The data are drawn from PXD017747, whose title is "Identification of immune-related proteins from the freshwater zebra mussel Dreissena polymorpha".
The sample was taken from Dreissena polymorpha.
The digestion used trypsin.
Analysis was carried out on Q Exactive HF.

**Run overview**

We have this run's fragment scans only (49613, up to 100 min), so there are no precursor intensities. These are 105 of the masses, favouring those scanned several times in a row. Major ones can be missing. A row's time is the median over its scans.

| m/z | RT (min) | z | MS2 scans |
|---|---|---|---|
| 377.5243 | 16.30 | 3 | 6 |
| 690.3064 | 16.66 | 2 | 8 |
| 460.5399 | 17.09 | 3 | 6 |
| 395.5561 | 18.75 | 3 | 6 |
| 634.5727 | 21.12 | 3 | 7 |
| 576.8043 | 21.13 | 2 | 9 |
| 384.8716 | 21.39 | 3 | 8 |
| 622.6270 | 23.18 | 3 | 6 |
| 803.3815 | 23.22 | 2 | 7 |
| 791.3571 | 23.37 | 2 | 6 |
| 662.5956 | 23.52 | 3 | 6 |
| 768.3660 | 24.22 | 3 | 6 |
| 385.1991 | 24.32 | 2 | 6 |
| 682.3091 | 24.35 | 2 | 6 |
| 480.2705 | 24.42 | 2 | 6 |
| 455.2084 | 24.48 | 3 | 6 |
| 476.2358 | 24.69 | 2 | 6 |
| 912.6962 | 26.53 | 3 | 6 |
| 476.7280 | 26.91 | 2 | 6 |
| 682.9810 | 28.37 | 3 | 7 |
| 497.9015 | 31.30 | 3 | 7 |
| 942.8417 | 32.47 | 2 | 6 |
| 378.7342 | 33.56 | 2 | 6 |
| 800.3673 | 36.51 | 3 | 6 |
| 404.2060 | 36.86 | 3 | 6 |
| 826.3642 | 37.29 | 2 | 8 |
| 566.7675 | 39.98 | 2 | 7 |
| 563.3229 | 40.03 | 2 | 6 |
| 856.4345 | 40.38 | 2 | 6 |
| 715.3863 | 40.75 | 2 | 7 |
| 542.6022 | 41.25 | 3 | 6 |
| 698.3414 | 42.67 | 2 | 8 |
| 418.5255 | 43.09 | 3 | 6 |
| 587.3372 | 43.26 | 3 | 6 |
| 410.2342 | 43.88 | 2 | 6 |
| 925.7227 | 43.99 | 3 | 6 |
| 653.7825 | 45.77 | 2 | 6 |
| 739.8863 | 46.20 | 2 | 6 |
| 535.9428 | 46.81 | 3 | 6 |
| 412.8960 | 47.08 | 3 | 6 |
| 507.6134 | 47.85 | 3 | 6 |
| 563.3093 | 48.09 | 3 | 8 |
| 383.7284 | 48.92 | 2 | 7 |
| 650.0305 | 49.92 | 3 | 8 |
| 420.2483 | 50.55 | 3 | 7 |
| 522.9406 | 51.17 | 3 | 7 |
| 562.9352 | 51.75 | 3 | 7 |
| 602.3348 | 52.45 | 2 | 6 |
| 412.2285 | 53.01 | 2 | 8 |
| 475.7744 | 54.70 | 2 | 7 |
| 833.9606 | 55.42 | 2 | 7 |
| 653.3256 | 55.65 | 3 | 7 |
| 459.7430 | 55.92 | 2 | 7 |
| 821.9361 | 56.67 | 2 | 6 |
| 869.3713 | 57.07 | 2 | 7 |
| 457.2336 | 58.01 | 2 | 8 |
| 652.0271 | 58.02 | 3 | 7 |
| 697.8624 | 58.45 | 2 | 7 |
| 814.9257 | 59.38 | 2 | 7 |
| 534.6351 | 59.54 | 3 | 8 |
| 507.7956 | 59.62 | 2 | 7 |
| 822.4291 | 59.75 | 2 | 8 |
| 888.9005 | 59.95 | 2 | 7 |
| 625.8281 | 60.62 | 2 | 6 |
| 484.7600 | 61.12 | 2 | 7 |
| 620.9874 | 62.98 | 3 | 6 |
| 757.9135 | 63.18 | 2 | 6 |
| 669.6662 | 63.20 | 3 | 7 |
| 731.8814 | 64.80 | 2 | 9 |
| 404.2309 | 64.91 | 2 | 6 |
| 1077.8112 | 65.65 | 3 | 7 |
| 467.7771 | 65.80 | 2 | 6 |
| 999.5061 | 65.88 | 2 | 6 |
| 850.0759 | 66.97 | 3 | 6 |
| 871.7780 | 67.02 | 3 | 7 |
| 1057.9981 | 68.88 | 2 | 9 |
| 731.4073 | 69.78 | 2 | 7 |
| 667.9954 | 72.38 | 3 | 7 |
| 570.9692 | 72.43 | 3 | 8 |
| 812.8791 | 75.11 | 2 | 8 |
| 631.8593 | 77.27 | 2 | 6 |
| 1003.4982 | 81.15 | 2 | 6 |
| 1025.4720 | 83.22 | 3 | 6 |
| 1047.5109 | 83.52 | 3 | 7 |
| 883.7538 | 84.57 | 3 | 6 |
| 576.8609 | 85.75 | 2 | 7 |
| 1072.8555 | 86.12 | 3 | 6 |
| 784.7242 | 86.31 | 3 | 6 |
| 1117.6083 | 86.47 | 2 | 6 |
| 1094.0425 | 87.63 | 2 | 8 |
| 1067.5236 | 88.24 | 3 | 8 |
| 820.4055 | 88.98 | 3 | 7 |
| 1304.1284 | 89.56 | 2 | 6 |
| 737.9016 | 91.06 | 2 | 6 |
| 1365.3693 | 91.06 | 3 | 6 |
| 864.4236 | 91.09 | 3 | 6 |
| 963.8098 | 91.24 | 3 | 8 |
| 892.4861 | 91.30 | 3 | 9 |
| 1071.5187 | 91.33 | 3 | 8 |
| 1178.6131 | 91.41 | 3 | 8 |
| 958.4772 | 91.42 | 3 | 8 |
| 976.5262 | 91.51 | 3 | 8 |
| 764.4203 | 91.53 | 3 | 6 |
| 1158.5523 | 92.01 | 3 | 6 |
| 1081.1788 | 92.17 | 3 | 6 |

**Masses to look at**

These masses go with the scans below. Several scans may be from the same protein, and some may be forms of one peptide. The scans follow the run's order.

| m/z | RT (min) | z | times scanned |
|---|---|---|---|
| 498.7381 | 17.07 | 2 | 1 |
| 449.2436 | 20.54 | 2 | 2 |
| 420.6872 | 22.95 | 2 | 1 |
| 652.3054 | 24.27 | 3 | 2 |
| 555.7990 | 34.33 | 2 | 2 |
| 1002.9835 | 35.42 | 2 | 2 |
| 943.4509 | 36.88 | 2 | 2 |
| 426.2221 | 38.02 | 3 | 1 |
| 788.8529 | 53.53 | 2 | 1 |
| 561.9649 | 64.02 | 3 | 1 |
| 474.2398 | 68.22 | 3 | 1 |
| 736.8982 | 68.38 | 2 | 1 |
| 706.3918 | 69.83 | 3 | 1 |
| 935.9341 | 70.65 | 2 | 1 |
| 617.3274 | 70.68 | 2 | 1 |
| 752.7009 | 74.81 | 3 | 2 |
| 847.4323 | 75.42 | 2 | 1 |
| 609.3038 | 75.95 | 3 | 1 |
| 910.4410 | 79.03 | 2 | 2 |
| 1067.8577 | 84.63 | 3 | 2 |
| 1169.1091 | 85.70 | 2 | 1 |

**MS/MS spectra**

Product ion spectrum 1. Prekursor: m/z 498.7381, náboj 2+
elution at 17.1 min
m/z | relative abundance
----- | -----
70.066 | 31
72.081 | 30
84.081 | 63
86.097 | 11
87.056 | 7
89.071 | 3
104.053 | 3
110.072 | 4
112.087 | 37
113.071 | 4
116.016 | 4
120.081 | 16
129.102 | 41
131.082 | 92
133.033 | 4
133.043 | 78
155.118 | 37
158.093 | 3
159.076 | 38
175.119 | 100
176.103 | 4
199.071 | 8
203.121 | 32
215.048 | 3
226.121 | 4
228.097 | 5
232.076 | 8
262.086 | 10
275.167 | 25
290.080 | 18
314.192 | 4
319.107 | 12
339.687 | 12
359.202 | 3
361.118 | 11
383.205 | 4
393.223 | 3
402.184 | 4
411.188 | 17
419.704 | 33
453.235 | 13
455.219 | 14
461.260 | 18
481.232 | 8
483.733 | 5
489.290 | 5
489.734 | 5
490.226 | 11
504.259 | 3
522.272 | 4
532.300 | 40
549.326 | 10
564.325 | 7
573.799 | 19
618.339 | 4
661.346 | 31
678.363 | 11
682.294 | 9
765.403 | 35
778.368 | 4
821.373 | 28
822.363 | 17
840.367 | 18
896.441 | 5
Suggested sequence: SAC(+57.02)EAFRR
Posterior probability: 0.99
Labelled peaks: 112.09 [immonium R-NH3] | 120.08 [immonium F] | 131.08 [a2] | 133.04 [immonium C(cam)] | 158.09 [y1-NH3] | 159.08 [b2] | 175.12 [y1] | 232.08 [internal AC(+57.02)] | 262.09 [internal C(+57.02)E-CO] | 275.17 [y4++] | 290.08 [internal C(+57.02)E] | 314.19 [y2-NH3] | 319.11 [b3] | 339.69 [y5++] | 361.12 [internal AC(+57.02)E] | 411.19 [y6-NH3++] | 419.70 [y6++] | 455.22 [y7++] | 461.26 [y3-NH3] | 489.73 [p-H2O++] | 490.23 [p-NH3++] | 504.26 [internal EAFR] | 532.30 [y4-NH3] | 549.33 [y4] | 661.35 [y5-NH3] | 678.36 [y5] | 821.37 [y6-NH3] | 822.36 [b7]

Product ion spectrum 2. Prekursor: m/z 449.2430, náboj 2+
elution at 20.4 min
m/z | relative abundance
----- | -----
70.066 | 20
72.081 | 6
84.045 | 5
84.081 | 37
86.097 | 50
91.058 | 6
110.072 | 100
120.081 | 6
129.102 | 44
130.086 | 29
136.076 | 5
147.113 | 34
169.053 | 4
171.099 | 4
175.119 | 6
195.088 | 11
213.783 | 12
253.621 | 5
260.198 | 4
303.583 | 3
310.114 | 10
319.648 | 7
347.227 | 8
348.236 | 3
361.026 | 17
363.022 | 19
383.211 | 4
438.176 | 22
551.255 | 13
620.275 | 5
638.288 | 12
Suggested sequence: HGDQISLK
Posterior probability: 0.99
Labelled peaks: 84.05 [immonium Q-NH3] | 84.08 [immonium K-NH3] | 86.10 [immonium L/I] | 110.07 [immonium H] | 129.10 [y1-H2O] | 130.09 [y1-NH3] | 147.11 [y1] | 195.09 [b2] | 260.20 [y2] | 310.11 [b3] | 319.65 [b6++] | 347.23 [y3] | 438.18 [b4] | 551.26 [b5] | 620.28 [b6-H2O] | 638.29 [b6]

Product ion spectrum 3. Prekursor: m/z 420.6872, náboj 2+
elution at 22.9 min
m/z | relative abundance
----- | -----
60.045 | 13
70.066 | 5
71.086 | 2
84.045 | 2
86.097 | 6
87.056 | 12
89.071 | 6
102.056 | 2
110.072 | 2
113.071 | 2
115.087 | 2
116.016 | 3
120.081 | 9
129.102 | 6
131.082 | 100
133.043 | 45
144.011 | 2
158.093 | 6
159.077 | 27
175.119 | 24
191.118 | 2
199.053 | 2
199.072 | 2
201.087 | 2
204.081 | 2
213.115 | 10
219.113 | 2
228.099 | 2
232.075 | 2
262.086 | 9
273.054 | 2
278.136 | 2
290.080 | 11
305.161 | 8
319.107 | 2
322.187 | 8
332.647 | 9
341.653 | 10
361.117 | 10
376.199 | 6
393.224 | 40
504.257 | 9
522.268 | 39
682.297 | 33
Against scan 1, the neutral mass is about 156.10 Da lighter. Recurring here: that scan's b2, b3 and y1. Shifted by that mass, divided by the ion's charge: that scan's y4 to 393.22 (y3 here), y5 to 522.27 (y4 here), y6++ to 341.65 (y5++ here).
Suggested sequence: SAC(+57.02)EAFR
Posterior probability: 0.99
Labelled peaks: 60.05 [a1] | 84.05 [immonium E-H2O] | 102.06 [immonium E] | 120.08 [immonium F] | 131.08 [a2] | 133.04 [immonium C(cam)] | 158.09 [y1-NH3] | 159.08 [b2] | 175.12 [y1] | 191.12 [internal AF-CO] | 201.09 [internal EA] | 204.08 [internal AC(+57.02)-CO] | 219.11 [internal AF] | 232.08 [internal AC(+57.02)] | 262.09 [internal C(+57.02)E-CO] | 290.08 [internal C(+57.02)E] | 305.16 [y2-NH3] | 319.11 [b3] | 322.19 [y2] | 332.65 [y5-H2O++] | 341.65 [y5++] | 361.12 [internal AC(+57.02)E] | 376.20 [y3-NH3] | 393.22 [y3] | 504.26 [y4-H2O] | 522.27 [y4] | 682.30 [y5]

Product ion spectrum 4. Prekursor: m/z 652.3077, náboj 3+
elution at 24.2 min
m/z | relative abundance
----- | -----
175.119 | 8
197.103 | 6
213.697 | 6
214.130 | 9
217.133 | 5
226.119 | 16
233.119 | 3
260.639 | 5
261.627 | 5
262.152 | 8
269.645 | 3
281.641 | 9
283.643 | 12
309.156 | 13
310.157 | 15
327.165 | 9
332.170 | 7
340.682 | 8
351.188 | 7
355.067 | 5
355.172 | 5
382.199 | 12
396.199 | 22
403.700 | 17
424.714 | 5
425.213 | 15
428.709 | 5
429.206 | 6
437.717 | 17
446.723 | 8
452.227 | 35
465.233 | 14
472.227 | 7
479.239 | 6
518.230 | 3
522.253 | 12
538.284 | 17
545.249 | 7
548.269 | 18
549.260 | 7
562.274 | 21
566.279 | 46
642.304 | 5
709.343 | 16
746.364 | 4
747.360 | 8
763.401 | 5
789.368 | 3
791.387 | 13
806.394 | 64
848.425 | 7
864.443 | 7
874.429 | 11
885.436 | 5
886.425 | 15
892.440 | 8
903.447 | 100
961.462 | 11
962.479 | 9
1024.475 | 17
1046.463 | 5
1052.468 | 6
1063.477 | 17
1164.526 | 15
Suggested sequence: GRHNTPQTC(+57.02)PPFHYSR
Posterior probability: 0.99
Labelled peaks: 175.12 [y1] | 197.10 [b2-NH3] | 214.13 [b2] | 226.12 [internal PQ] | 233.12 [b4++] | 262.15 [y2] | 281.64 [y4++] | 283.64 [b5++] | 309.16 [internal TPQ-H2O] | 327.17 [internal TPQ] | 332.17 [b6++] | 351.19 [b3] | 355.17 [y5++] | 396.20 [b7++] | 403.70 [y6++] | 425.21 [y3] | 437.72 [b8-H2O++] | 446.72 [b8++] | 452.23 [y7++] | 465.23 [b4] | 479.24 [internal PPFH] | 518.23 [b9-NH3++] | 538.28 [a5] | 545.25 [y4-NH3] | 548.27 [b5-H2O] | 562.27 [y4] | 566.28 [b5] | 642.30 [internal PPFHY] | 709.34 [y5] | 763.40 [a7] | 789.37 [y6-NH3] | 791.39 [b7] | 806.39 [y6] | 864.44 [a8] | 874.43 [b8-H2O] | 885.44 [y7-H2O] | 886.43 [y7-NH3] | 892.44 [b8] | 903.45 [y7] | 1024.48 [a9] | 1052.47 [b9] | 1063.48 [y8] | 1164.53 [y9]

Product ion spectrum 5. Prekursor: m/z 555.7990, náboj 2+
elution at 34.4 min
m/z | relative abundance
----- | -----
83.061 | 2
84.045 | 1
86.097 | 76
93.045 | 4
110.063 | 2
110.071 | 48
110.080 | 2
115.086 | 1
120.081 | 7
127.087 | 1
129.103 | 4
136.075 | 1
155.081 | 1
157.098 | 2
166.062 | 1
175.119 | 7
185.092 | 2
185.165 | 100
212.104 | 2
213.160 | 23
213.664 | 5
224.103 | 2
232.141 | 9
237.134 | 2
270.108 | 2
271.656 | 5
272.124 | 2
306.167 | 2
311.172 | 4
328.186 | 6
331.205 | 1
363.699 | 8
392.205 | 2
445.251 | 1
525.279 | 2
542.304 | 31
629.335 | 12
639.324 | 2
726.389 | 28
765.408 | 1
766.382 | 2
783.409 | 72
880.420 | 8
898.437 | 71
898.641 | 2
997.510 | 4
Suggested sequence: not identified

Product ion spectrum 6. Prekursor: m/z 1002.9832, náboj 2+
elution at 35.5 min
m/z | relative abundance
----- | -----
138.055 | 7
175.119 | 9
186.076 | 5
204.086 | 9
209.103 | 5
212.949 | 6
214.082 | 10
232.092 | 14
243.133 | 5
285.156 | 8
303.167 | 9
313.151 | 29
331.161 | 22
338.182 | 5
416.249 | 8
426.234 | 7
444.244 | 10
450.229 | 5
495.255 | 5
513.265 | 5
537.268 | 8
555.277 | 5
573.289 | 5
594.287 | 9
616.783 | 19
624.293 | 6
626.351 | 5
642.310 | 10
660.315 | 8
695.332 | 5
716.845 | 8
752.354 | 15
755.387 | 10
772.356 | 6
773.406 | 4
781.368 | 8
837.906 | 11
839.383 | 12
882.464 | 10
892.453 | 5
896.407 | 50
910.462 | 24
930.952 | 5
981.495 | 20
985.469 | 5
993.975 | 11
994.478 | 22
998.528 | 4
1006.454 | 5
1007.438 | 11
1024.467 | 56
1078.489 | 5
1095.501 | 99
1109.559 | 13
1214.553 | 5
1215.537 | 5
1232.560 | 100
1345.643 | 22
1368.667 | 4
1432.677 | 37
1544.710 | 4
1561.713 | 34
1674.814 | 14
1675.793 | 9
Suggested sequence: SGSVIESLHAQGSGTGSSSTR
Posterior probability: 0.75
Labelled peaks: 175.12 [y1] | 209.10 [internal HA] | 214.08 [b3-H2O] | 232.09 [b3] | 243.13 [internal IE] | 303.17 [a4] | 313.15 [b4-H2O] | 331.16 [b4] | 338.18 [internal SLH] | 416.25 [a5] | 426.23 [b5-H2O] | 444.24 [b5] | 450.23 [y4] | 537.27 [y5] | 555.28 [b11++] | 573.29 [b6] | 594.29 [y6] | 616.78 [y13++] | 642.31 [b7-H2O] | 660.32 [b7] | 695.33 [y7] | 716.85 [y15++] | 752.35 [y8] | 755.39 [b8-H2O] | 772.36 [y16-H2O++] | 773.41 [b8] | 781.37 [y16++] | 837.91 [y17++] | 839.38 [y9] | 882.46 [a9] | 892.45 [b9-H2O] | 896.41 [y10] | 910.46 [b9] | 930.95 [y19++] | 981.50 [b10] | 993.98 [p-H2O++] | 994.48 [p-NH3++] | 1006.45 [y11-H2O] | 1007.44 [y11-NH3] | 1024.47 [y11] | 1078.49 [y12-NH3] | 1095.50 [y12] | 1109.56 [b11] | 1214.55 [y13-H2O] | 1215.54 [y13-NH3] | 1232.56 [y13] | 1345.64 [y14] | 1432.68 [y15] | 1544.71 [y16-NH3] | 1561.71 [y16] | 1674.81 [y17]

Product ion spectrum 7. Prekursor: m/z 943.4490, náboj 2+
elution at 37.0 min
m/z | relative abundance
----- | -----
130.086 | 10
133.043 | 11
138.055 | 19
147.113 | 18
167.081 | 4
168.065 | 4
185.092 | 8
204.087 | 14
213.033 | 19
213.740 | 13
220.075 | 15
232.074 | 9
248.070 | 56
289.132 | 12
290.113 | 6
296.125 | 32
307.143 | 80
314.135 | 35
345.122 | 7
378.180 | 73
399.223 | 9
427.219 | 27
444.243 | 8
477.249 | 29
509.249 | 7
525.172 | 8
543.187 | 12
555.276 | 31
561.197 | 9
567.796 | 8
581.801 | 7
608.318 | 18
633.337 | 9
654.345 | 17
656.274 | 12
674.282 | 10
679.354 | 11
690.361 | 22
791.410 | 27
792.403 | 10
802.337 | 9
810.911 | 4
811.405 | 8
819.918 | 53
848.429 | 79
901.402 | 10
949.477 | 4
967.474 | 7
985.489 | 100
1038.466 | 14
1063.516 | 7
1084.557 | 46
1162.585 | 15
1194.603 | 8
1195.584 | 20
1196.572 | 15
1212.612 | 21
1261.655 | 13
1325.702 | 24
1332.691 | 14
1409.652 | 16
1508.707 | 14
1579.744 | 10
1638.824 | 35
Suggested sequence: SC(+57.02)PSELQVHGTGGVVAC(+57.02)K
Posterior probability: 0.99
Labelled peaks: 130.09 [y1-NH3] | 133.04 [immonium C(cam)] | 147.11 [y1] | 167.08 [internal PS-H2O] | 185.09 [internal PS] | 220.08 [a2] | 232.07 [internal AC(+57.02)] | 248.07 [b2] | 289.13 [y2-H2O] | 290.11 [y2-NH3] | 296.13 [internal PSE-H2O] | 307.14 [y2] | 314.14 [internal PSE] | 345.12 [b3] | 378.18 [y3] | 427.22 [internal PSEL] | 477.25 [y4] | 543.19 [b5-H2O] | 555.28 [internal PSELQ] | 561.20 [b5] | 633.34 [y6] | 654.35 [y13-H2O++] | 656.27 [b6-H2O] | 674.28 [b6] | 690.36 [y7] | 791.41 [y8] | 802.34 [b7] | 810.91 [y16-H2O++] | 811.41 [y16-NH3++] | 819.92 [y16++] | 848.43 [y9] | 901.40 [b8] | 967.47 [y10-H2O] | 985.49 [y10] | 1038.47 [b9] | 1084.56 [y11] | 1194.60 [y12-H2O] | 1195.58 [y12-NH3] | 1212.61 [y12] | 1325.70 [y13] | 1409.65 [b14] | 1508.71 [b15] | 1579.74 [b16] | 1638.82 [y16]

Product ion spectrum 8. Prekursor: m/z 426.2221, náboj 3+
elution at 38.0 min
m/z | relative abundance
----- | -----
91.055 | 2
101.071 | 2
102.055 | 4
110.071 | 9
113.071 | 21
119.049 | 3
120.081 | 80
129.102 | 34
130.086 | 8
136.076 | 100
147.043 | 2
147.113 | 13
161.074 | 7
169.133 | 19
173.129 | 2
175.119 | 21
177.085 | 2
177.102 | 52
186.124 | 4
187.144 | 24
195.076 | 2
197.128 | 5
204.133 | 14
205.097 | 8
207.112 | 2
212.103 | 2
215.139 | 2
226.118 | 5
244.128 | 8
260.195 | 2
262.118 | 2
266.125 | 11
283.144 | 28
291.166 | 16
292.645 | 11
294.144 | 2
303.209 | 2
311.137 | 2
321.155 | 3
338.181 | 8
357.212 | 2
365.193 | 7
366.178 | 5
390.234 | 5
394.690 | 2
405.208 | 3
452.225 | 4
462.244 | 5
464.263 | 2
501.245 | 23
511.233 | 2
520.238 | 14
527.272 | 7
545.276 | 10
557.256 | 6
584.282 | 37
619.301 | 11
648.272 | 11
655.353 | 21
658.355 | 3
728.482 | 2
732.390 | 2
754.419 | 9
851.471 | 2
Suggested sequence: YFNPVGAHVSGK at M+1
Posterior probability: 0.99
Labelled peaks: 110.07 [immonium H] | 120.08 [immonium F] | 129.10 [y1-H2O] | 130.09 [y1-NH3] | 136.08 [immonium Y] | 147.11 [y1] | 169.13 [internal PV-CO] | 186.12 [y2-H2O] | 197.13 [internal PV] | 204.13 [y2] | 212.10 [internal NP] | 226.12 [internal VSG-H2O] | 244.13 [internal VSG] | 262.12 [internal FN] | 266.13 [internal GAH] | 283.14 [a2] | 291.17 [y3] | 311.14 [b2] | 365.19 [internal VGAH] | 390.23 [y4] | 462.24 [internal PVGAH] | 655.35 [y7] | 754.42 [y8] | 851.47 [y9]

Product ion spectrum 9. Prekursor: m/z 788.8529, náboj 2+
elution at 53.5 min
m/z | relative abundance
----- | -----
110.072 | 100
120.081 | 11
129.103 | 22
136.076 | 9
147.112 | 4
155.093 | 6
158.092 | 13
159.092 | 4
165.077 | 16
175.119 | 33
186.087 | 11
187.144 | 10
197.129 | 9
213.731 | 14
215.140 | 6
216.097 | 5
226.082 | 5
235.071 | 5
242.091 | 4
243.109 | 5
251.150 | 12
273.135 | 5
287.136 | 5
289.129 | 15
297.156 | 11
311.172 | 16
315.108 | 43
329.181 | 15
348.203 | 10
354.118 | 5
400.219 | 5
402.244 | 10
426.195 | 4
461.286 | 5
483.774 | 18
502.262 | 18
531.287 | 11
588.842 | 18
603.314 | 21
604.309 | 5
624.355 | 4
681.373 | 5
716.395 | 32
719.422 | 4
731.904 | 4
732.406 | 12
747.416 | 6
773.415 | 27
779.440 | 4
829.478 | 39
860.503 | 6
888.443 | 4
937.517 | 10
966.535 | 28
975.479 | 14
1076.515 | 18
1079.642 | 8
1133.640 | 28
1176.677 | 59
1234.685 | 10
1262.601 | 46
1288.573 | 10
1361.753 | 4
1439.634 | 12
Suggested sequence: no peptide assigned
A peptide near this m/z would explain some peaks: ITNAPLHLITPTER, charge 2, m/z 788.44; its peaks: 175.12 [y1] | 215.14 [b2] | 329.18 [b3] | 400.22 [b4] | 502.26 [y4] | 603.31 [y5] | 716.40 [y6] | 747.42 [b7] | 829.48 [y7] | 860.50 [b8] | 966.54 [y8] | 1176.68 [y10] | 1361.75 [y12]

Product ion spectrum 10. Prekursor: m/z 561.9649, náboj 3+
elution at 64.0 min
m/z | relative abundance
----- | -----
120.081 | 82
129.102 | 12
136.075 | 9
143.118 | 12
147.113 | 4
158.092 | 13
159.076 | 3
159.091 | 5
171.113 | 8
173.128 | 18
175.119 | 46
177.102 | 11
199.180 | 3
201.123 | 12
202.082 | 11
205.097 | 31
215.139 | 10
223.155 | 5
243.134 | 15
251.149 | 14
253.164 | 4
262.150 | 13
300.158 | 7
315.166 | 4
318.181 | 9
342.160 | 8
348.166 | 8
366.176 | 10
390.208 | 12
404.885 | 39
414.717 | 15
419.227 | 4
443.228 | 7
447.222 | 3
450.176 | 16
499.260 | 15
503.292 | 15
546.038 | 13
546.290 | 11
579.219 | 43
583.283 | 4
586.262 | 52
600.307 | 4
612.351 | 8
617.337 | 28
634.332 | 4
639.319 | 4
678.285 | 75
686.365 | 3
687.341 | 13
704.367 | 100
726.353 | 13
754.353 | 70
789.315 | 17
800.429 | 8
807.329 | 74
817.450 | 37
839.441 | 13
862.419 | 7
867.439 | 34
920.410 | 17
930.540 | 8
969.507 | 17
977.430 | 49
Suggested sequence: HLDYGPALISNLQSR
Posterior probability: 0.99
Labelled peaks: 136.08 [immonium Y] | 158.09 [y1-NH3] | 173.13 [internal IS-CO] | 175.12 [y1] | 201.12 [internal IS] | 202.08 [internal SN] | 223.16 [a2] | 251.15 [b2] | 262.15 [y2] | 315.17 [internal ISN] | 342.16 [b6++] | 348.17 [b3-H2O] | 366.18 [b3] | 390.21 [y3] | 443.23 [internal SNLQ] | 503.29 [y4] | 586.26 [b5] | 600.31 [y5-NH3] | 617.34 [y5] | 686.37 [y6-H2O] | 687.34 [y6-NH3] | 704.37 [y6] | 726.35 [a7] | 754.35 [b7] | 800.43 [y7-NH3] | 817.45 [y7] | 839.44 [a8] | 867.44 [b8] | 930.54 [y8]

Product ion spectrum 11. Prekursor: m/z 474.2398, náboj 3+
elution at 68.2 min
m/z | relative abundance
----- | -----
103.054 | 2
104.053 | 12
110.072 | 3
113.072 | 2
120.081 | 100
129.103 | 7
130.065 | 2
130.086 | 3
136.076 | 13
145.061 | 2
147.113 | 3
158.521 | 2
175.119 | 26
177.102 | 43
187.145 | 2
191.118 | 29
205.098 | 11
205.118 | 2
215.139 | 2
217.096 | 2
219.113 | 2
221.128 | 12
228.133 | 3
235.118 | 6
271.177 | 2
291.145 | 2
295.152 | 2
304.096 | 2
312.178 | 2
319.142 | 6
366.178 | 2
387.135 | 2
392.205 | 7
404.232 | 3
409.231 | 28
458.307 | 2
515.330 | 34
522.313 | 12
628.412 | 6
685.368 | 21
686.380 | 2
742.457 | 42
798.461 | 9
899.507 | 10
Suggested sequence: AFDGMTLYLPHR
Posterior probability: 0.99
Labelled peaks: 104.05 [immonium M] | 110.07 [immonium H] | 120.08 [immonium F] | 136.08 [immonium Y] | 175.12 [y1] | 187.15 [internal TL-CO] | 191.12 [a2] | 205.12 [y3++] | 215.14 [internal TL] | 219.11 [b2] | 235.12 [internal PH] | 295.15 [y2-NH3] | 304.10 [internal DGM] | 312.18 [y2] | 392.21 [y3-NH3] | 409.23 [y3] | 522.31 [y4] | 798.46 [y6] | 899.51 [y7]

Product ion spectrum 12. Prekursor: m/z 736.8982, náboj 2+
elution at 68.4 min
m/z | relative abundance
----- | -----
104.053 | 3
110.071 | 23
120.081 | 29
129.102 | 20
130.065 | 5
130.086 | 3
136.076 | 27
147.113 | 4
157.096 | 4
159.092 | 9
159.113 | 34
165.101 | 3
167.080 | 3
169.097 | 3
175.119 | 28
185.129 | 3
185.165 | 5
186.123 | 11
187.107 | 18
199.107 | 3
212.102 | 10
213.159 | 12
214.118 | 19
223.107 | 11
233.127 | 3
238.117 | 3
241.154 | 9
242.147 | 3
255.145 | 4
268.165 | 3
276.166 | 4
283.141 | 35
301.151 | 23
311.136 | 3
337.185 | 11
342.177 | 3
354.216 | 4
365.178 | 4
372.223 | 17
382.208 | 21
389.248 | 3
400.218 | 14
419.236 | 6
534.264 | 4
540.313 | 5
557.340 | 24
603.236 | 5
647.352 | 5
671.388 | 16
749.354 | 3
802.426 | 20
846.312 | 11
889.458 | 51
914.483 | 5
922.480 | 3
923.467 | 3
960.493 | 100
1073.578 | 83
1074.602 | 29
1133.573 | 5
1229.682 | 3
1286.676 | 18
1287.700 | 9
Suggested sequence: SVGGVIASMNPALTR
Posterior probability: 0.99
Labelled peaks: 104.05 [immonium M] | 129.10 [internal VG-CO] | 157.10 [internal VG] | 159.11 [a2] | 169.10 [b2-H2O] | 175.12 [y1] | 185.13 [internal IA] | 185.17 [internal VI-CO] | 187.11 [b2] | 212.10 [internal NP] | 213.16 [internal VI] | 214.12 [internal VGG] | 276.17 [y2] | 283.14 [b4-H2O] | 301.15 [b4] | 372.22 [y3-NH3] | 382.21 [b5-H2O] | 389.25 [y3] | 400.22 [b5] | 540.31 [y5-NH3] | 557.34 [y5] | 671.39 [y6] | 889.46 [y8] | 960.49 [y9] | 1073.58 [y10] | 1229.68 [y12] | 1286.68 [y13]

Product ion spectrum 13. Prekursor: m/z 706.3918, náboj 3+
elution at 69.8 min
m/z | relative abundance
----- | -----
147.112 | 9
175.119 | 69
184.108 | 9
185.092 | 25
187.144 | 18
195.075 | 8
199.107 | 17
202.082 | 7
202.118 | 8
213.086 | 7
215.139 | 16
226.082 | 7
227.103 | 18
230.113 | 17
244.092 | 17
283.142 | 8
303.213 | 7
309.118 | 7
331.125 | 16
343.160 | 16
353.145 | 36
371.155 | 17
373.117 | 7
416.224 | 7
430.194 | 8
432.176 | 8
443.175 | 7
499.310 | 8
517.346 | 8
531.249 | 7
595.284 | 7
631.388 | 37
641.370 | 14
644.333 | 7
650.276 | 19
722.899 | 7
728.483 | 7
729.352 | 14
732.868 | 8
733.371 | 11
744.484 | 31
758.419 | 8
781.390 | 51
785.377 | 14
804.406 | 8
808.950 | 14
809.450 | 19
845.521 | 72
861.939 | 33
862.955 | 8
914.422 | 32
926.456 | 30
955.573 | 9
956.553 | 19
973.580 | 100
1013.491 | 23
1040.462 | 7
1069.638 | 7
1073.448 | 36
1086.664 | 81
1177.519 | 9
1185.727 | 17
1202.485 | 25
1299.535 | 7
Suggested sequence: QTGTLTSNEVIQTLNTIKR
Posterior probability: 0.99
Labelled peaks: 175.12 [y1] | 187.14 [internal TL-CO] | 202.08 [internal SN] | 202.12 [a2] | 213.09 [b2-NH3] | 215.14 [internal TL] | 226.08 [internal NE-H2O] | 230.11 [b2] | 244.09 [internal NE] | 303.21 [y2] | 331.13 [internal SNE] | 343.16 [internal NEV] | 371.16 [b4-NH3] | 430.19 [internal SNEV] | 517.35 [y4] | 631.39 [y5] | 758.42 [y13++] | 785.38 [b8-H2O] | 808.95 [y14++] | 809.45 [y14++ iso1] | 845.52 [y7] | 914.42 [b9-H2O] | 955.57 [y8-H2O] | 956.55 [y8-NH3] | 973.58 [y8] | 1013.49 [b10-H2O] | 1069.64 [y9-NH3] | 1086.66 [y9] | 1185.73 [y10]

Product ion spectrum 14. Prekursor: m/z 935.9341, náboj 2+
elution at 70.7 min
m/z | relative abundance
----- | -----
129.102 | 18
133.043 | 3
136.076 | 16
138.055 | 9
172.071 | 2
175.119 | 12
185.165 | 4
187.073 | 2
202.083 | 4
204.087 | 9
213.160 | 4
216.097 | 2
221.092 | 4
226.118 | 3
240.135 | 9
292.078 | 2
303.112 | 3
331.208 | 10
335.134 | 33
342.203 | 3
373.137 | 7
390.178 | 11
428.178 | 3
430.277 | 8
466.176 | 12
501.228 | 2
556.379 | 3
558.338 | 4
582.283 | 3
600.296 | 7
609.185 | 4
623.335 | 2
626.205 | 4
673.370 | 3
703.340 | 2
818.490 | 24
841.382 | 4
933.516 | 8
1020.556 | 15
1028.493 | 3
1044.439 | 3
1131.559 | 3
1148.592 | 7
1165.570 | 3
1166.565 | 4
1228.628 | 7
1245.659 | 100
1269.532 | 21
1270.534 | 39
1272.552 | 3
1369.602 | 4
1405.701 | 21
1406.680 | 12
Suggested sequence: YGNMC(+57.02)PQSDFLQVGVR
Posterior probability: 0.99
Labelled peaks: 133.04 [immonium C(cam)] | 136.08 [immonium Y] | 172.07 [internal GN] | 175.12 [y1] | 216.10 [internal QS] | 221.09 [b2] | 226.12 [internal PQ] | 292.08 [internal MC(+57.02)] | 303.11 [internal GNM] | 331.21 [y3] | 335.13 [b3] | 428.18 [internal PQSD] | 430.28 [y4] | 466.18 [b4] | 558.34 [y5] | 609.19 [b5-NH3] | 623.34 [y11++] | 626.21 [b5] | 703.34 [y12++] | 818.49 [y7] | 933.52 [y8] | 1020.56 [y9] | 1148.59 [y10] | 1228.63 [y11-NH3] | 1245.66 [y11] | 1405.70 [y12]

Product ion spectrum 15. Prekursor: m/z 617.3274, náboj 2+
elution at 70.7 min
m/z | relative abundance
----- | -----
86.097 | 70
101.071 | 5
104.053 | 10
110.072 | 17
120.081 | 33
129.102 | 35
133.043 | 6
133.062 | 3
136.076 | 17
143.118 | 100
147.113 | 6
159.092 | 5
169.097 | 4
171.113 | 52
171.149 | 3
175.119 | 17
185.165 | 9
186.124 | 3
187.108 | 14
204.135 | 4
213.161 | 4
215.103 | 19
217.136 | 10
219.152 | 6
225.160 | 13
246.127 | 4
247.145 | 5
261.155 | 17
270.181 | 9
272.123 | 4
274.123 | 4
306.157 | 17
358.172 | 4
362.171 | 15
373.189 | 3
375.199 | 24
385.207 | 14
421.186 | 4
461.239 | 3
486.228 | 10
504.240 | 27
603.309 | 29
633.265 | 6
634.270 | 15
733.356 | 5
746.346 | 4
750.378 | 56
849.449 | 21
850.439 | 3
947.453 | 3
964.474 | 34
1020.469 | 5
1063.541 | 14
Suggested sequence: GIVDVFVENGGK
Posterior probability: 0.99
Labelled peaks: 86.10 [immonium L/I] | 120.08 [immonium F] | 129.10 [y1-H2O] | 143.12 [a2] | 147.11 [y1] | 171.11 [b2] | 185.17 [internal IV-CO] | 186.12 [y2-H2O] | 187.11 [y2-NH3] | 204.14 [y2] | 213.16 [internal IV] | 215.10 [internal VD] | 247.15 [internal VF] | 261.16 [y3] | 270.18 [b3] | 358.17 [y4-NH3] | 362.17 [internal DVF] | 375.20 [y4] | 385.21 [b4] | 461.24 [internal VDVF] | 486.23 [y5-H2O] | 504.24 [y5] | 603.31 [y6] | 733.36 [y7-NH3] | 750.38 [y7] | 849.45 [y8] | 947.45 [y9-NH3] | 964.47 [y9] | 1063.54 [y10]

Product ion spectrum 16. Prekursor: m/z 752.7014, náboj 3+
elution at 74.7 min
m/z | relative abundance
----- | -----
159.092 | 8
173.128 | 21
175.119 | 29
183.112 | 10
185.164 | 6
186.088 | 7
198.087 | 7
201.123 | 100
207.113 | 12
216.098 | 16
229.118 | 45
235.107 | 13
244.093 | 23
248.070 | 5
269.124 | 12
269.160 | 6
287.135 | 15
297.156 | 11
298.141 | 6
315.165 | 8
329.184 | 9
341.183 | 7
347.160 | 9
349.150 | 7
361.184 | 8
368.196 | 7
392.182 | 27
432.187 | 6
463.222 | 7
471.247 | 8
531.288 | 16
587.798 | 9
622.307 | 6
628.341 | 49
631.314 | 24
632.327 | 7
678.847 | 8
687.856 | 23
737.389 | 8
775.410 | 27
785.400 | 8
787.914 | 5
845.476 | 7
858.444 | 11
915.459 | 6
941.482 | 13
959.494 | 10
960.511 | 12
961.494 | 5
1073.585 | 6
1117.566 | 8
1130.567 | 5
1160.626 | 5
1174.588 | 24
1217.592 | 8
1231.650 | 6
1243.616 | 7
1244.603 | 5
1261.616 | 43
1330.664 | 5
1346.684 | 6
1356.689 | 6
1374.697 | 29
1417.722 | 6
Suggested sequence: AGDIASC(+57.02)YADASLAEKELGWK at M+1
Posterior probability: 0.90
Labelled peaks: 159.09 [immonium W] | 216.10 [a3] | 244.09 [b3] | 632.33 [y5] | 960.51 [y8] | 1073.59 [y9] | 1160.63 [y10] | 1231.65 [y11] | 1346.68 [y12] | 1417.72 [y13]

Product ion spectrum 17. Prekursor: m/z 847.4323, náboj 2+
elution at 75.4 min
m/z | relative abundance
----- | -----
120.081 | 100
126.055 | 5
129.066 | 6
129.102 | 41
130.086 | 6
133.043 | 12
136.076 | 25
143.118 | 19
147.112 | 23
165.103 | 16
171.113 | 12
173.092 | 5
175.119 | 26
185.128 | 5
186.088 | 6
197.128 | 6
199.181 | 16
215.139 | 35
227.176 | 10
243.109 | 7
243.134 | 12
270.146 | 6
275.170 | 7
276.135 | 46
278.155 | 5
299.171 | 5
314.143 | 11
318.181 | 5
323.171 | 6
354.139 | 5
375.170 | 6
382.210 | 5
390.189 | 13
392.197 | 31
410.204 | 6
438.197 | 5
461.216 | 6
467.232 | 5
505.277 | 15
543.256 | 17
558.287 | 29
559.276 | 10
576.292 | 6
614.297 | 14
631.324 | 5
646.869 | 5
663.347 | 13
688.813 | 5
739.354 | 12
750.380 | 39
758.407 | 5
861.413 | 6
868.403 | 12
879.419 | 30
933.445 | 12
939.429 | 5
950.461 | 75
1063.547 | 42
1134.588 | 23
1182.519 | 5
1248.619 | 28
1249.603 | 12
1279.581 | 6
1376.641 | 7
Suggested sequence: GLFQNAIAESGTLNMK
Posterior probability: 0.99
Labelled peaks: 120.08 [immonium F] | 129.10 [y1-H2O] | 130.09 [y1-NH3] | 143.12 [a2] | 147.11 [y1] | 171.11 [b2] | 185.13 [internal AI] | 186.09 [internal NA] | 197.13 [internal TL-H2O] | 215.14 [internal TL] | 243.11 [internal QN] | 276.14 [internal FQ] | 278.16 [y2] | 299.17 [internal NAI] | 314.14 [internal QNA] | 318.18 [b3] | 375.17 [y3-NH3] | 392.20 [y3] | 461.22 [internal FQNA] | 505.28 [y4] | 543.26 [b5-NH3] | 559.28 [y11-NH3++] | 614.30 [b6-NH3] | 631.32 [b6] | 663.35 [y6] | 750.38 [y7] | 861.41 [y8-H2O] | 879.42 [y8] | 933.45 [y9-NH3] | 950.46 [y9] | 1063.55 [y10] | 1134.59 [y11] | 1248.62 [y12]

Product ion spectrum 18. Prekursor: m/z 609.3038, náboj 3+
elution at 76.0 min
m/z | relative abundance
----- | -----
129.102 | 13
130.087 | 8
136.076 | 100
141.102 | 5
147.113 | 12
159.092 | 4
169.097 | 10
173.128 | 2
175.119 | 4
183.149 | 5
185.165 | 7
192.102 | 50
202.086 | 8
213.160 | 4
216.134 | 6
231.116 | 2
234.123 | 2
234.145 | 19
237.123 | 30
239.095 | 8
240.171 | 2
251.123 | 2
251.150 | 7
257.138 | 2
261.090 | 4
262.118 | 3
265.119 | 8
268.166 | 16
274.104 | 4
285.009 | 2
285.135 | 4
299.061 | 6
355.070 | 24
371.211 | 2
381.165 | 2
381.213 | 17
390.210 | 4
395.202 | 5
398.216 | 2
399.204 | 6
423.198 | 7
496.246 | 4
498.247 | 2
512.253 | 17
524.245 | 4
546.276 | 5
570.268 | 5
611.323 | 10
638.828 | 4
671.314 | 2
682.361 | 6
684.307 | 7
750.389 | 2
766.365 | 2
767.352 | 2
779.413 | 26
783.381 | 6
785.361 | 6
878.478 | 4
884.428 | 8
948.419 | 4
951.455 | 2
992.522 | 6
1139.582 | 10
Suggested sequence: YTGDLHFNVPAVMFSK
Posterior probability: 0.99
Labelled peaks: 129.10 [y1-H2O] | 130.09 [y1-NH3] | 136.08 [immonium Y] | 141.10 [internal PA-CO] | 147.11 [y1] | 169.10 [internal PA] | 216.13 [y2-H2O] | 231.12 [internal VM] | 234.12 [internal FN-CO] | 234.15 [y2] | 237.12 [a2] | 251.15 [internal LH] | 257.14 [internal HF-CO] | 262.12 [internal FN] | 265.12 [b2] | 268.17 [internal VPA] | 274.10 [internal TGD] | 285.14 [internal HF] | 381.21 [y3] | 390.21 [y7++] | 398.22 [internal LHF] | 399.20 [internal PAVM] | 423.20 [internal GDLH] | 498.25 [internal HFNV] | 512.25 [y4] | 524.25 [b9++] | 546.28 [internal PAVMF] | 611.32 [y5] | 638.83 [y11++] | 682.36 [y6] | 779.41 [y7] | 878.48 [y8] | 948.42 [b8] | 992.52 [y9] | 1139.58 [y10]

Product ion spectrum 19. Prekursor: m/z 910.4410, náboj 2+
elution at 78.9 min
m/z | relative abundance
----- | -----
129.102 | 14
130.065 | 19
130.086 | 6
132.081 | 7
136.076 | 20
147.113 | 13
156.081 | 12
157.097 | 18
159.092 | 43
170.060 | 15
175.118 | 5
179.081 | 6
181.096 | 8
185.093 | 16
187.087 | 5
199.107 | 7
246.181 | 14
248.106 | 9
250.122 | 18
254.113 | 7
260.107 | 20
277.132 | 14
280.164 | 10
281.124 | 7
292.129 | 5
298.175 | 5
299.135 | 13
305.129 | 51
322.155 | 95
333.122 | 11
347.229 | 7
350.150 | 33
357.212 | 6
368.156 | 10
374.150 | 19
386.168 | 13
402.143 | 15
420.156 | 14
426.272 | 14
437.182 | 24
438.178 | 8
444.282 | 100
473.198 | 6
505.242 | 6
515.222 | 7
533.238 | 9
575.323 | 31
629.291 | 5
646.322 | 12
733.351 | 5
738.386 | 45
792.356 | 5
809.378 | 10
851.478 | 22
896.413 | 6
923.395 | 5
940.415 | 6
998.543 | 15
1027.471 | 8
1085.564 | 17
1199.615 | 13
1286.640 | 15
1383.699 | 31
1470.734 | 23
Suggested sequence: WYSPSNSFIYMPTVK
Posterior probability: 0.75
Labelled peaks: 129.10 [y1-H2O] | 130.09 [y1-NH3] | 136.08 [immonium Y] | 147.11 [y1] | 157.10 [internal SP-CO] | 159.09 [immonium W] | 181.10 [internal PT-H2O] | 185.09 [internal SP] | 199.11 [internal PT] | 246.18 [y2] | 280.16 [internal PTV-H2O] | 281.12 [internal PSN-H2O] | 298.18 [internal PTV] | 299.14 [internal PSN] | 322.16 [a2] | 347.23 [y3] | 350.15 [b2] | 386.17 [internal SPSN] | 426.27 [y4-H2O] | 437.18 [b3] | 444.28 [y4] | 533.24 [internal PSNSF] | 575.32 [y5] | 646.32 [internal PSNSFI] | 738.39 [y6] | 851.48 [y7] | 998.54 [y8] | 1085.56 [y9] | 1199.62 [y10] | 1286.64 [y11] | 1383.70 [y12] | 1470.73 [y13]

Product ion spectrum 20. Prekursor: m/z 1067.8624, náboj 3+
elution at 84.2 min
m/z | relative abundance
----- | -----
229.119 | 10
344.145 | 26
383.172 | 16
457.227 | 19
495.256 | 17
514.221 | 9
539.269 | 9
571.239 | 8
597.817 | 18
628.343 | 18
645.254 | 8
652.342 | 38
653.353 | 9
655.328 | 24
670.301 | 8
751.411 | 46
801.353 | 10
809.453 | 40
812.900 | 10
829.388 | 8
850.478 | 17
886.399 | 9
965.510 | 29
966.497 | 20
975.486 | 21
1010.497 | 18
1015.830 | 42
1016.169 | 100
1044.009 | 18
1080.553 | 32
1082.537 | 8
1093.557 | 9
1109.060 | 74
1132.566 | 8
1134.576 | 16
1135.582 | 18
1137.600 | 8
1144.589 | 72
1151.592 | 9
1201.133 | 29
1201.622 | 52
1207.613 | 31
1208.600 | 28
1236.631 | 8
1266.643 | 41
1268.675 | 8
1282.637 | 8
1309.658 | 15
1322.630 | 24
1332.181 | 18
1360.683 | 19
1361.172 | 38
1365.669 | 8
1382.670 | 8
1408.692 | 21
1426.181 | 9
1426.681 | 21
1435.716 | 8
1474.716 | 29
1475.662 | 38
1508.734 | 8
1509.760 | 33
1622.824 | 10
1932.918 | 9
Suggested sequence: VGPPMGMMIAGPIPVELSDDRNDSYLSAIR
Posterior probability: 0.99
Labelled peaks: 514.22 [internal PPMGM] | 539.27 [b6] | 597.82 [y10++] | 645.25 [internal PPMGMM] | 655.33 [y11++] | 670.30 [b7] | 801.35 [b8] | 809.45 [y7] | 812.90 [y14++] | 975.49 [y17++] | 1015.83 [y28+++] | 1016.17 [y28+++ iso1] | 1080.55 [y19++] | 1082.54 [b21++] | 1109.06 [y20++] | 1135.58 [y21-H2O++] | 1144.59 [y21++] | 1201.13 [y22++] | 1266.64 [y23++] | 1309.66 [y11] | 1332.18 [y24++] | 1360.68 [y25++] | 1426.18 [y26++] | 1426.68 [y26++ iso1] | 1474.72 [y27++] | 1932.92 [y17-NH3]

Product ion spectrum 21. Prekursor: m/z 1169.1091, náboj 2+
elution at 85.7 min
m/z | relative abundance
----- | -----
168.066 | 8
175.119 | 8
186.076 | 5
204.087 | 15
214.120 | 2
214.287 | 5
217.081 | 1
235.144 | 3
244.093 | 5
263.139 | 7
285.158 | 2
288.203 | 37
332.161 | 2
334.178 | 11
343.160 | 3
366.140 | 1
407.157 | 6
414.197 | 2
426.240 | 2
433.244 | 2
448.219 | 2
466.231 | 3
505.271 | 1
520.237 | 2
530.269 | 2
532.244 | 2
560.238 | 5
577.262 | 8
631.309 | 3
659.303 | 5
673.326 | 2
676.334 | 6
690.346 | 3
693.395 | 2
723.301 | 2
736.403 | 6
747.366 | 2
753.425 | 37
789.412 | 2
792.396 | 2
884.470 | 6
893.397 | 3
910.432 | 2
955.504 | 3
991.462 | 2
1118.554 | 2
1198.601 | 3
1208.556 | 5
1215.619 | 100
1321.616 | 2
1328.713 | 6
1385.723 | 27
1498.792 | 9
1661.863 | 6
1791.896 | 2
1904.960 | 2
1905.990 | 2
Suggested sequence: VYAVNEYLGIPYAMPPVGDLR
Posterior probability: 0.90
Labelled peaks: 175.12 [y1] | 214.12 [internal VN] | 235.14 [a2] | 244.09 [internal NE] | 263.14 [b2] | 285.16 [internal AVN] | 288.20 [y2] | 332.16 [internal PYA] | 334.18 [b3] | 343.16 [internal VNE] | 407.16 [internal NEY] | 414.20 [internal AVNE] | 433.24 [b4] | 448.22 [internal YAVN] | 466.23 [internal PPVGD] | 520.24 [internal NEYL] | 530.27 [b5-NH3] | 659.30 [b6-NH3] | 676.33 [b6] | 736.40 [y7-NH3] | 753.43 [y7] | 884.47 [y8] | 955.50 [y9] | 1118.55 [y10] | 1198.60 [y11-NH3] | 1215.62 [y11] | 1328.71 [y12] | 1385.72 [y13] | 1498.79 [y14] | 1661.86 [y15] | 1904.96 [y17]

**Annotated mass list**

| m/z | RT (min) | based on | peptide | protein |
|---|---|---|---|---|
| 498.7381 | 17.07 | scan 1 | SAC(+57.02)EAFRR | Thaumatin-like protein (A0A9D4LCL7) |
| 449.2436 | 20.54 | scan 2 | HGDQISLK | Uncharacterized protein (A0A9D4QWG8) |
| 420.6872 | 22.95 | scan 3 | SAC(+57.02)EAFR | Thaumatin-like protein (A0A9D4LCL7) |
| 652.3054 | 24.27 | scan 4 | GRHNTPQTC(+57.02)PPFHYSR | Thaumatin-like protein (A0A9D4LCL7) |
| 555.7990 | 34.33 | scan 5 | no label | - |
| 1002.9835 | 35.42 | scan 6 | SGSVIESLHAQGSGTGSSSTR (uncertain) | - |
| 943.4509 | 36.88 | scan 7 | SC(+57.02)PSELQVHGTGGVVAC(+57.02)K | Thaumatin-like protein (A0A9D4LCL7) |
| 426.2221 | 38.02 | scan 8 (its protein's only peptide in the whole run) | YFNPVGAHVSGK at M+1 | UDP-glucose 4-epimerase (A0A9D3Y9F4) (rests on one peptide) |
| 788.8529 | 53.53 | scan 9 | no label | - |
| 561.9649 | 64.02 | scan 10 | HLDYGPALISNLQSR | Uncharacterized protein (A0A9D4QWG8) |
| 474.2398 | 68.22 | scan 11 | AFDGMTLYLPHR | Piwi (A0A9D4J1P3) |
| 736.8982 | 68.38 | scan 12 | SVGGVIASMNPALTR | Piwi (A0A9D4J1P3) |
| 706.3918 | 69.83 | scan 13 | QTGTLTSNEVIQTLNTIKR | Uncharacterized protein (A0A9D4QWG8) |
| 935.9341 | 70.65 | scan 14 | YGNMC(+57.02)PQSDFLQVGVR | Carboxylic ester hydrolase (A0A9D4N4U1) |
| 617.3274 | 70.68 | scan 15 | GIVDVFVENGGK | Uncharacterized protein (A0A9D4J6H9) |
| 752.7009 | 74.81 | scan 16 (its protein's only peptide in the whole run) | AGDIASC(+57.02)YADASLAEKELGWK at M+1 | UDP-glucose 4-epimerase (A0A9D3Y9F4) (rests on one peptide) |
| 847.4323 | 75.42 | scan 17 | GLFQNAIAESGTLNMK | Carboxylic ester hydrolase (A0A9D4N4U1) |
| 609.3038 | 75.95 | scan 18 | YTGDLHFNVPAVMFSK | Carboxylic ester hydrolase (A0A9D4N4U1) |
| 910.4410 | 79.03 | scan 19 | WYSPSNSFIYMPTVK (uncertain) | - |
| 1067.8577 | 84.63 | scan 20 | VGPPMGMMIAGPIPVELSDDRNDSYLSAIR | Piwi (A0A9D4J1P3) |
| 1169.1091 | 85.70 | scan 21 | VYAVNEYLGIPYAMPPVGDLR | Carboxylic ester hydrolase (A0A9D4N4U1) |

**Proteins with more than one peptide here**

- Scans 1, 3, 4 and 7: 4 peptides of Thaumatin-like protein (DPMN_098697, A0A9D4LCL7). These scans cover residues 155-180 and 187-202 of its 241 residues.
- Scans 2, 10 and 13: 3 peptides of Uncharacterized protein (DPMN_087769, A0A9D4QWG8). These scans cover residues 236-254, 315-329 and 394-401 of its 591 residues.
- Scans 8 and 16: 2 peptides of UDP-glucose 4-epimerase (DPMN_082132, A0A9D3Y9F4). These scans cover residues 180-191 and 296-316 of its 343 residues.
- Scans 11, 12 and 20: 3 peptides of Piwi (DPMN_150059, A0A9D4J1P3). These scans cover residues 229-240, 584-613 and 710-724 of its 929 residues.
- Scans 14, 17, 18 and 21: 4 peptides of Carboxylic ester hydrolase (DPMN_011865, A0A9D4N4U1). These scans cover residues 49-69, 88-103, 232-247 and 422-437 of its 614 residues.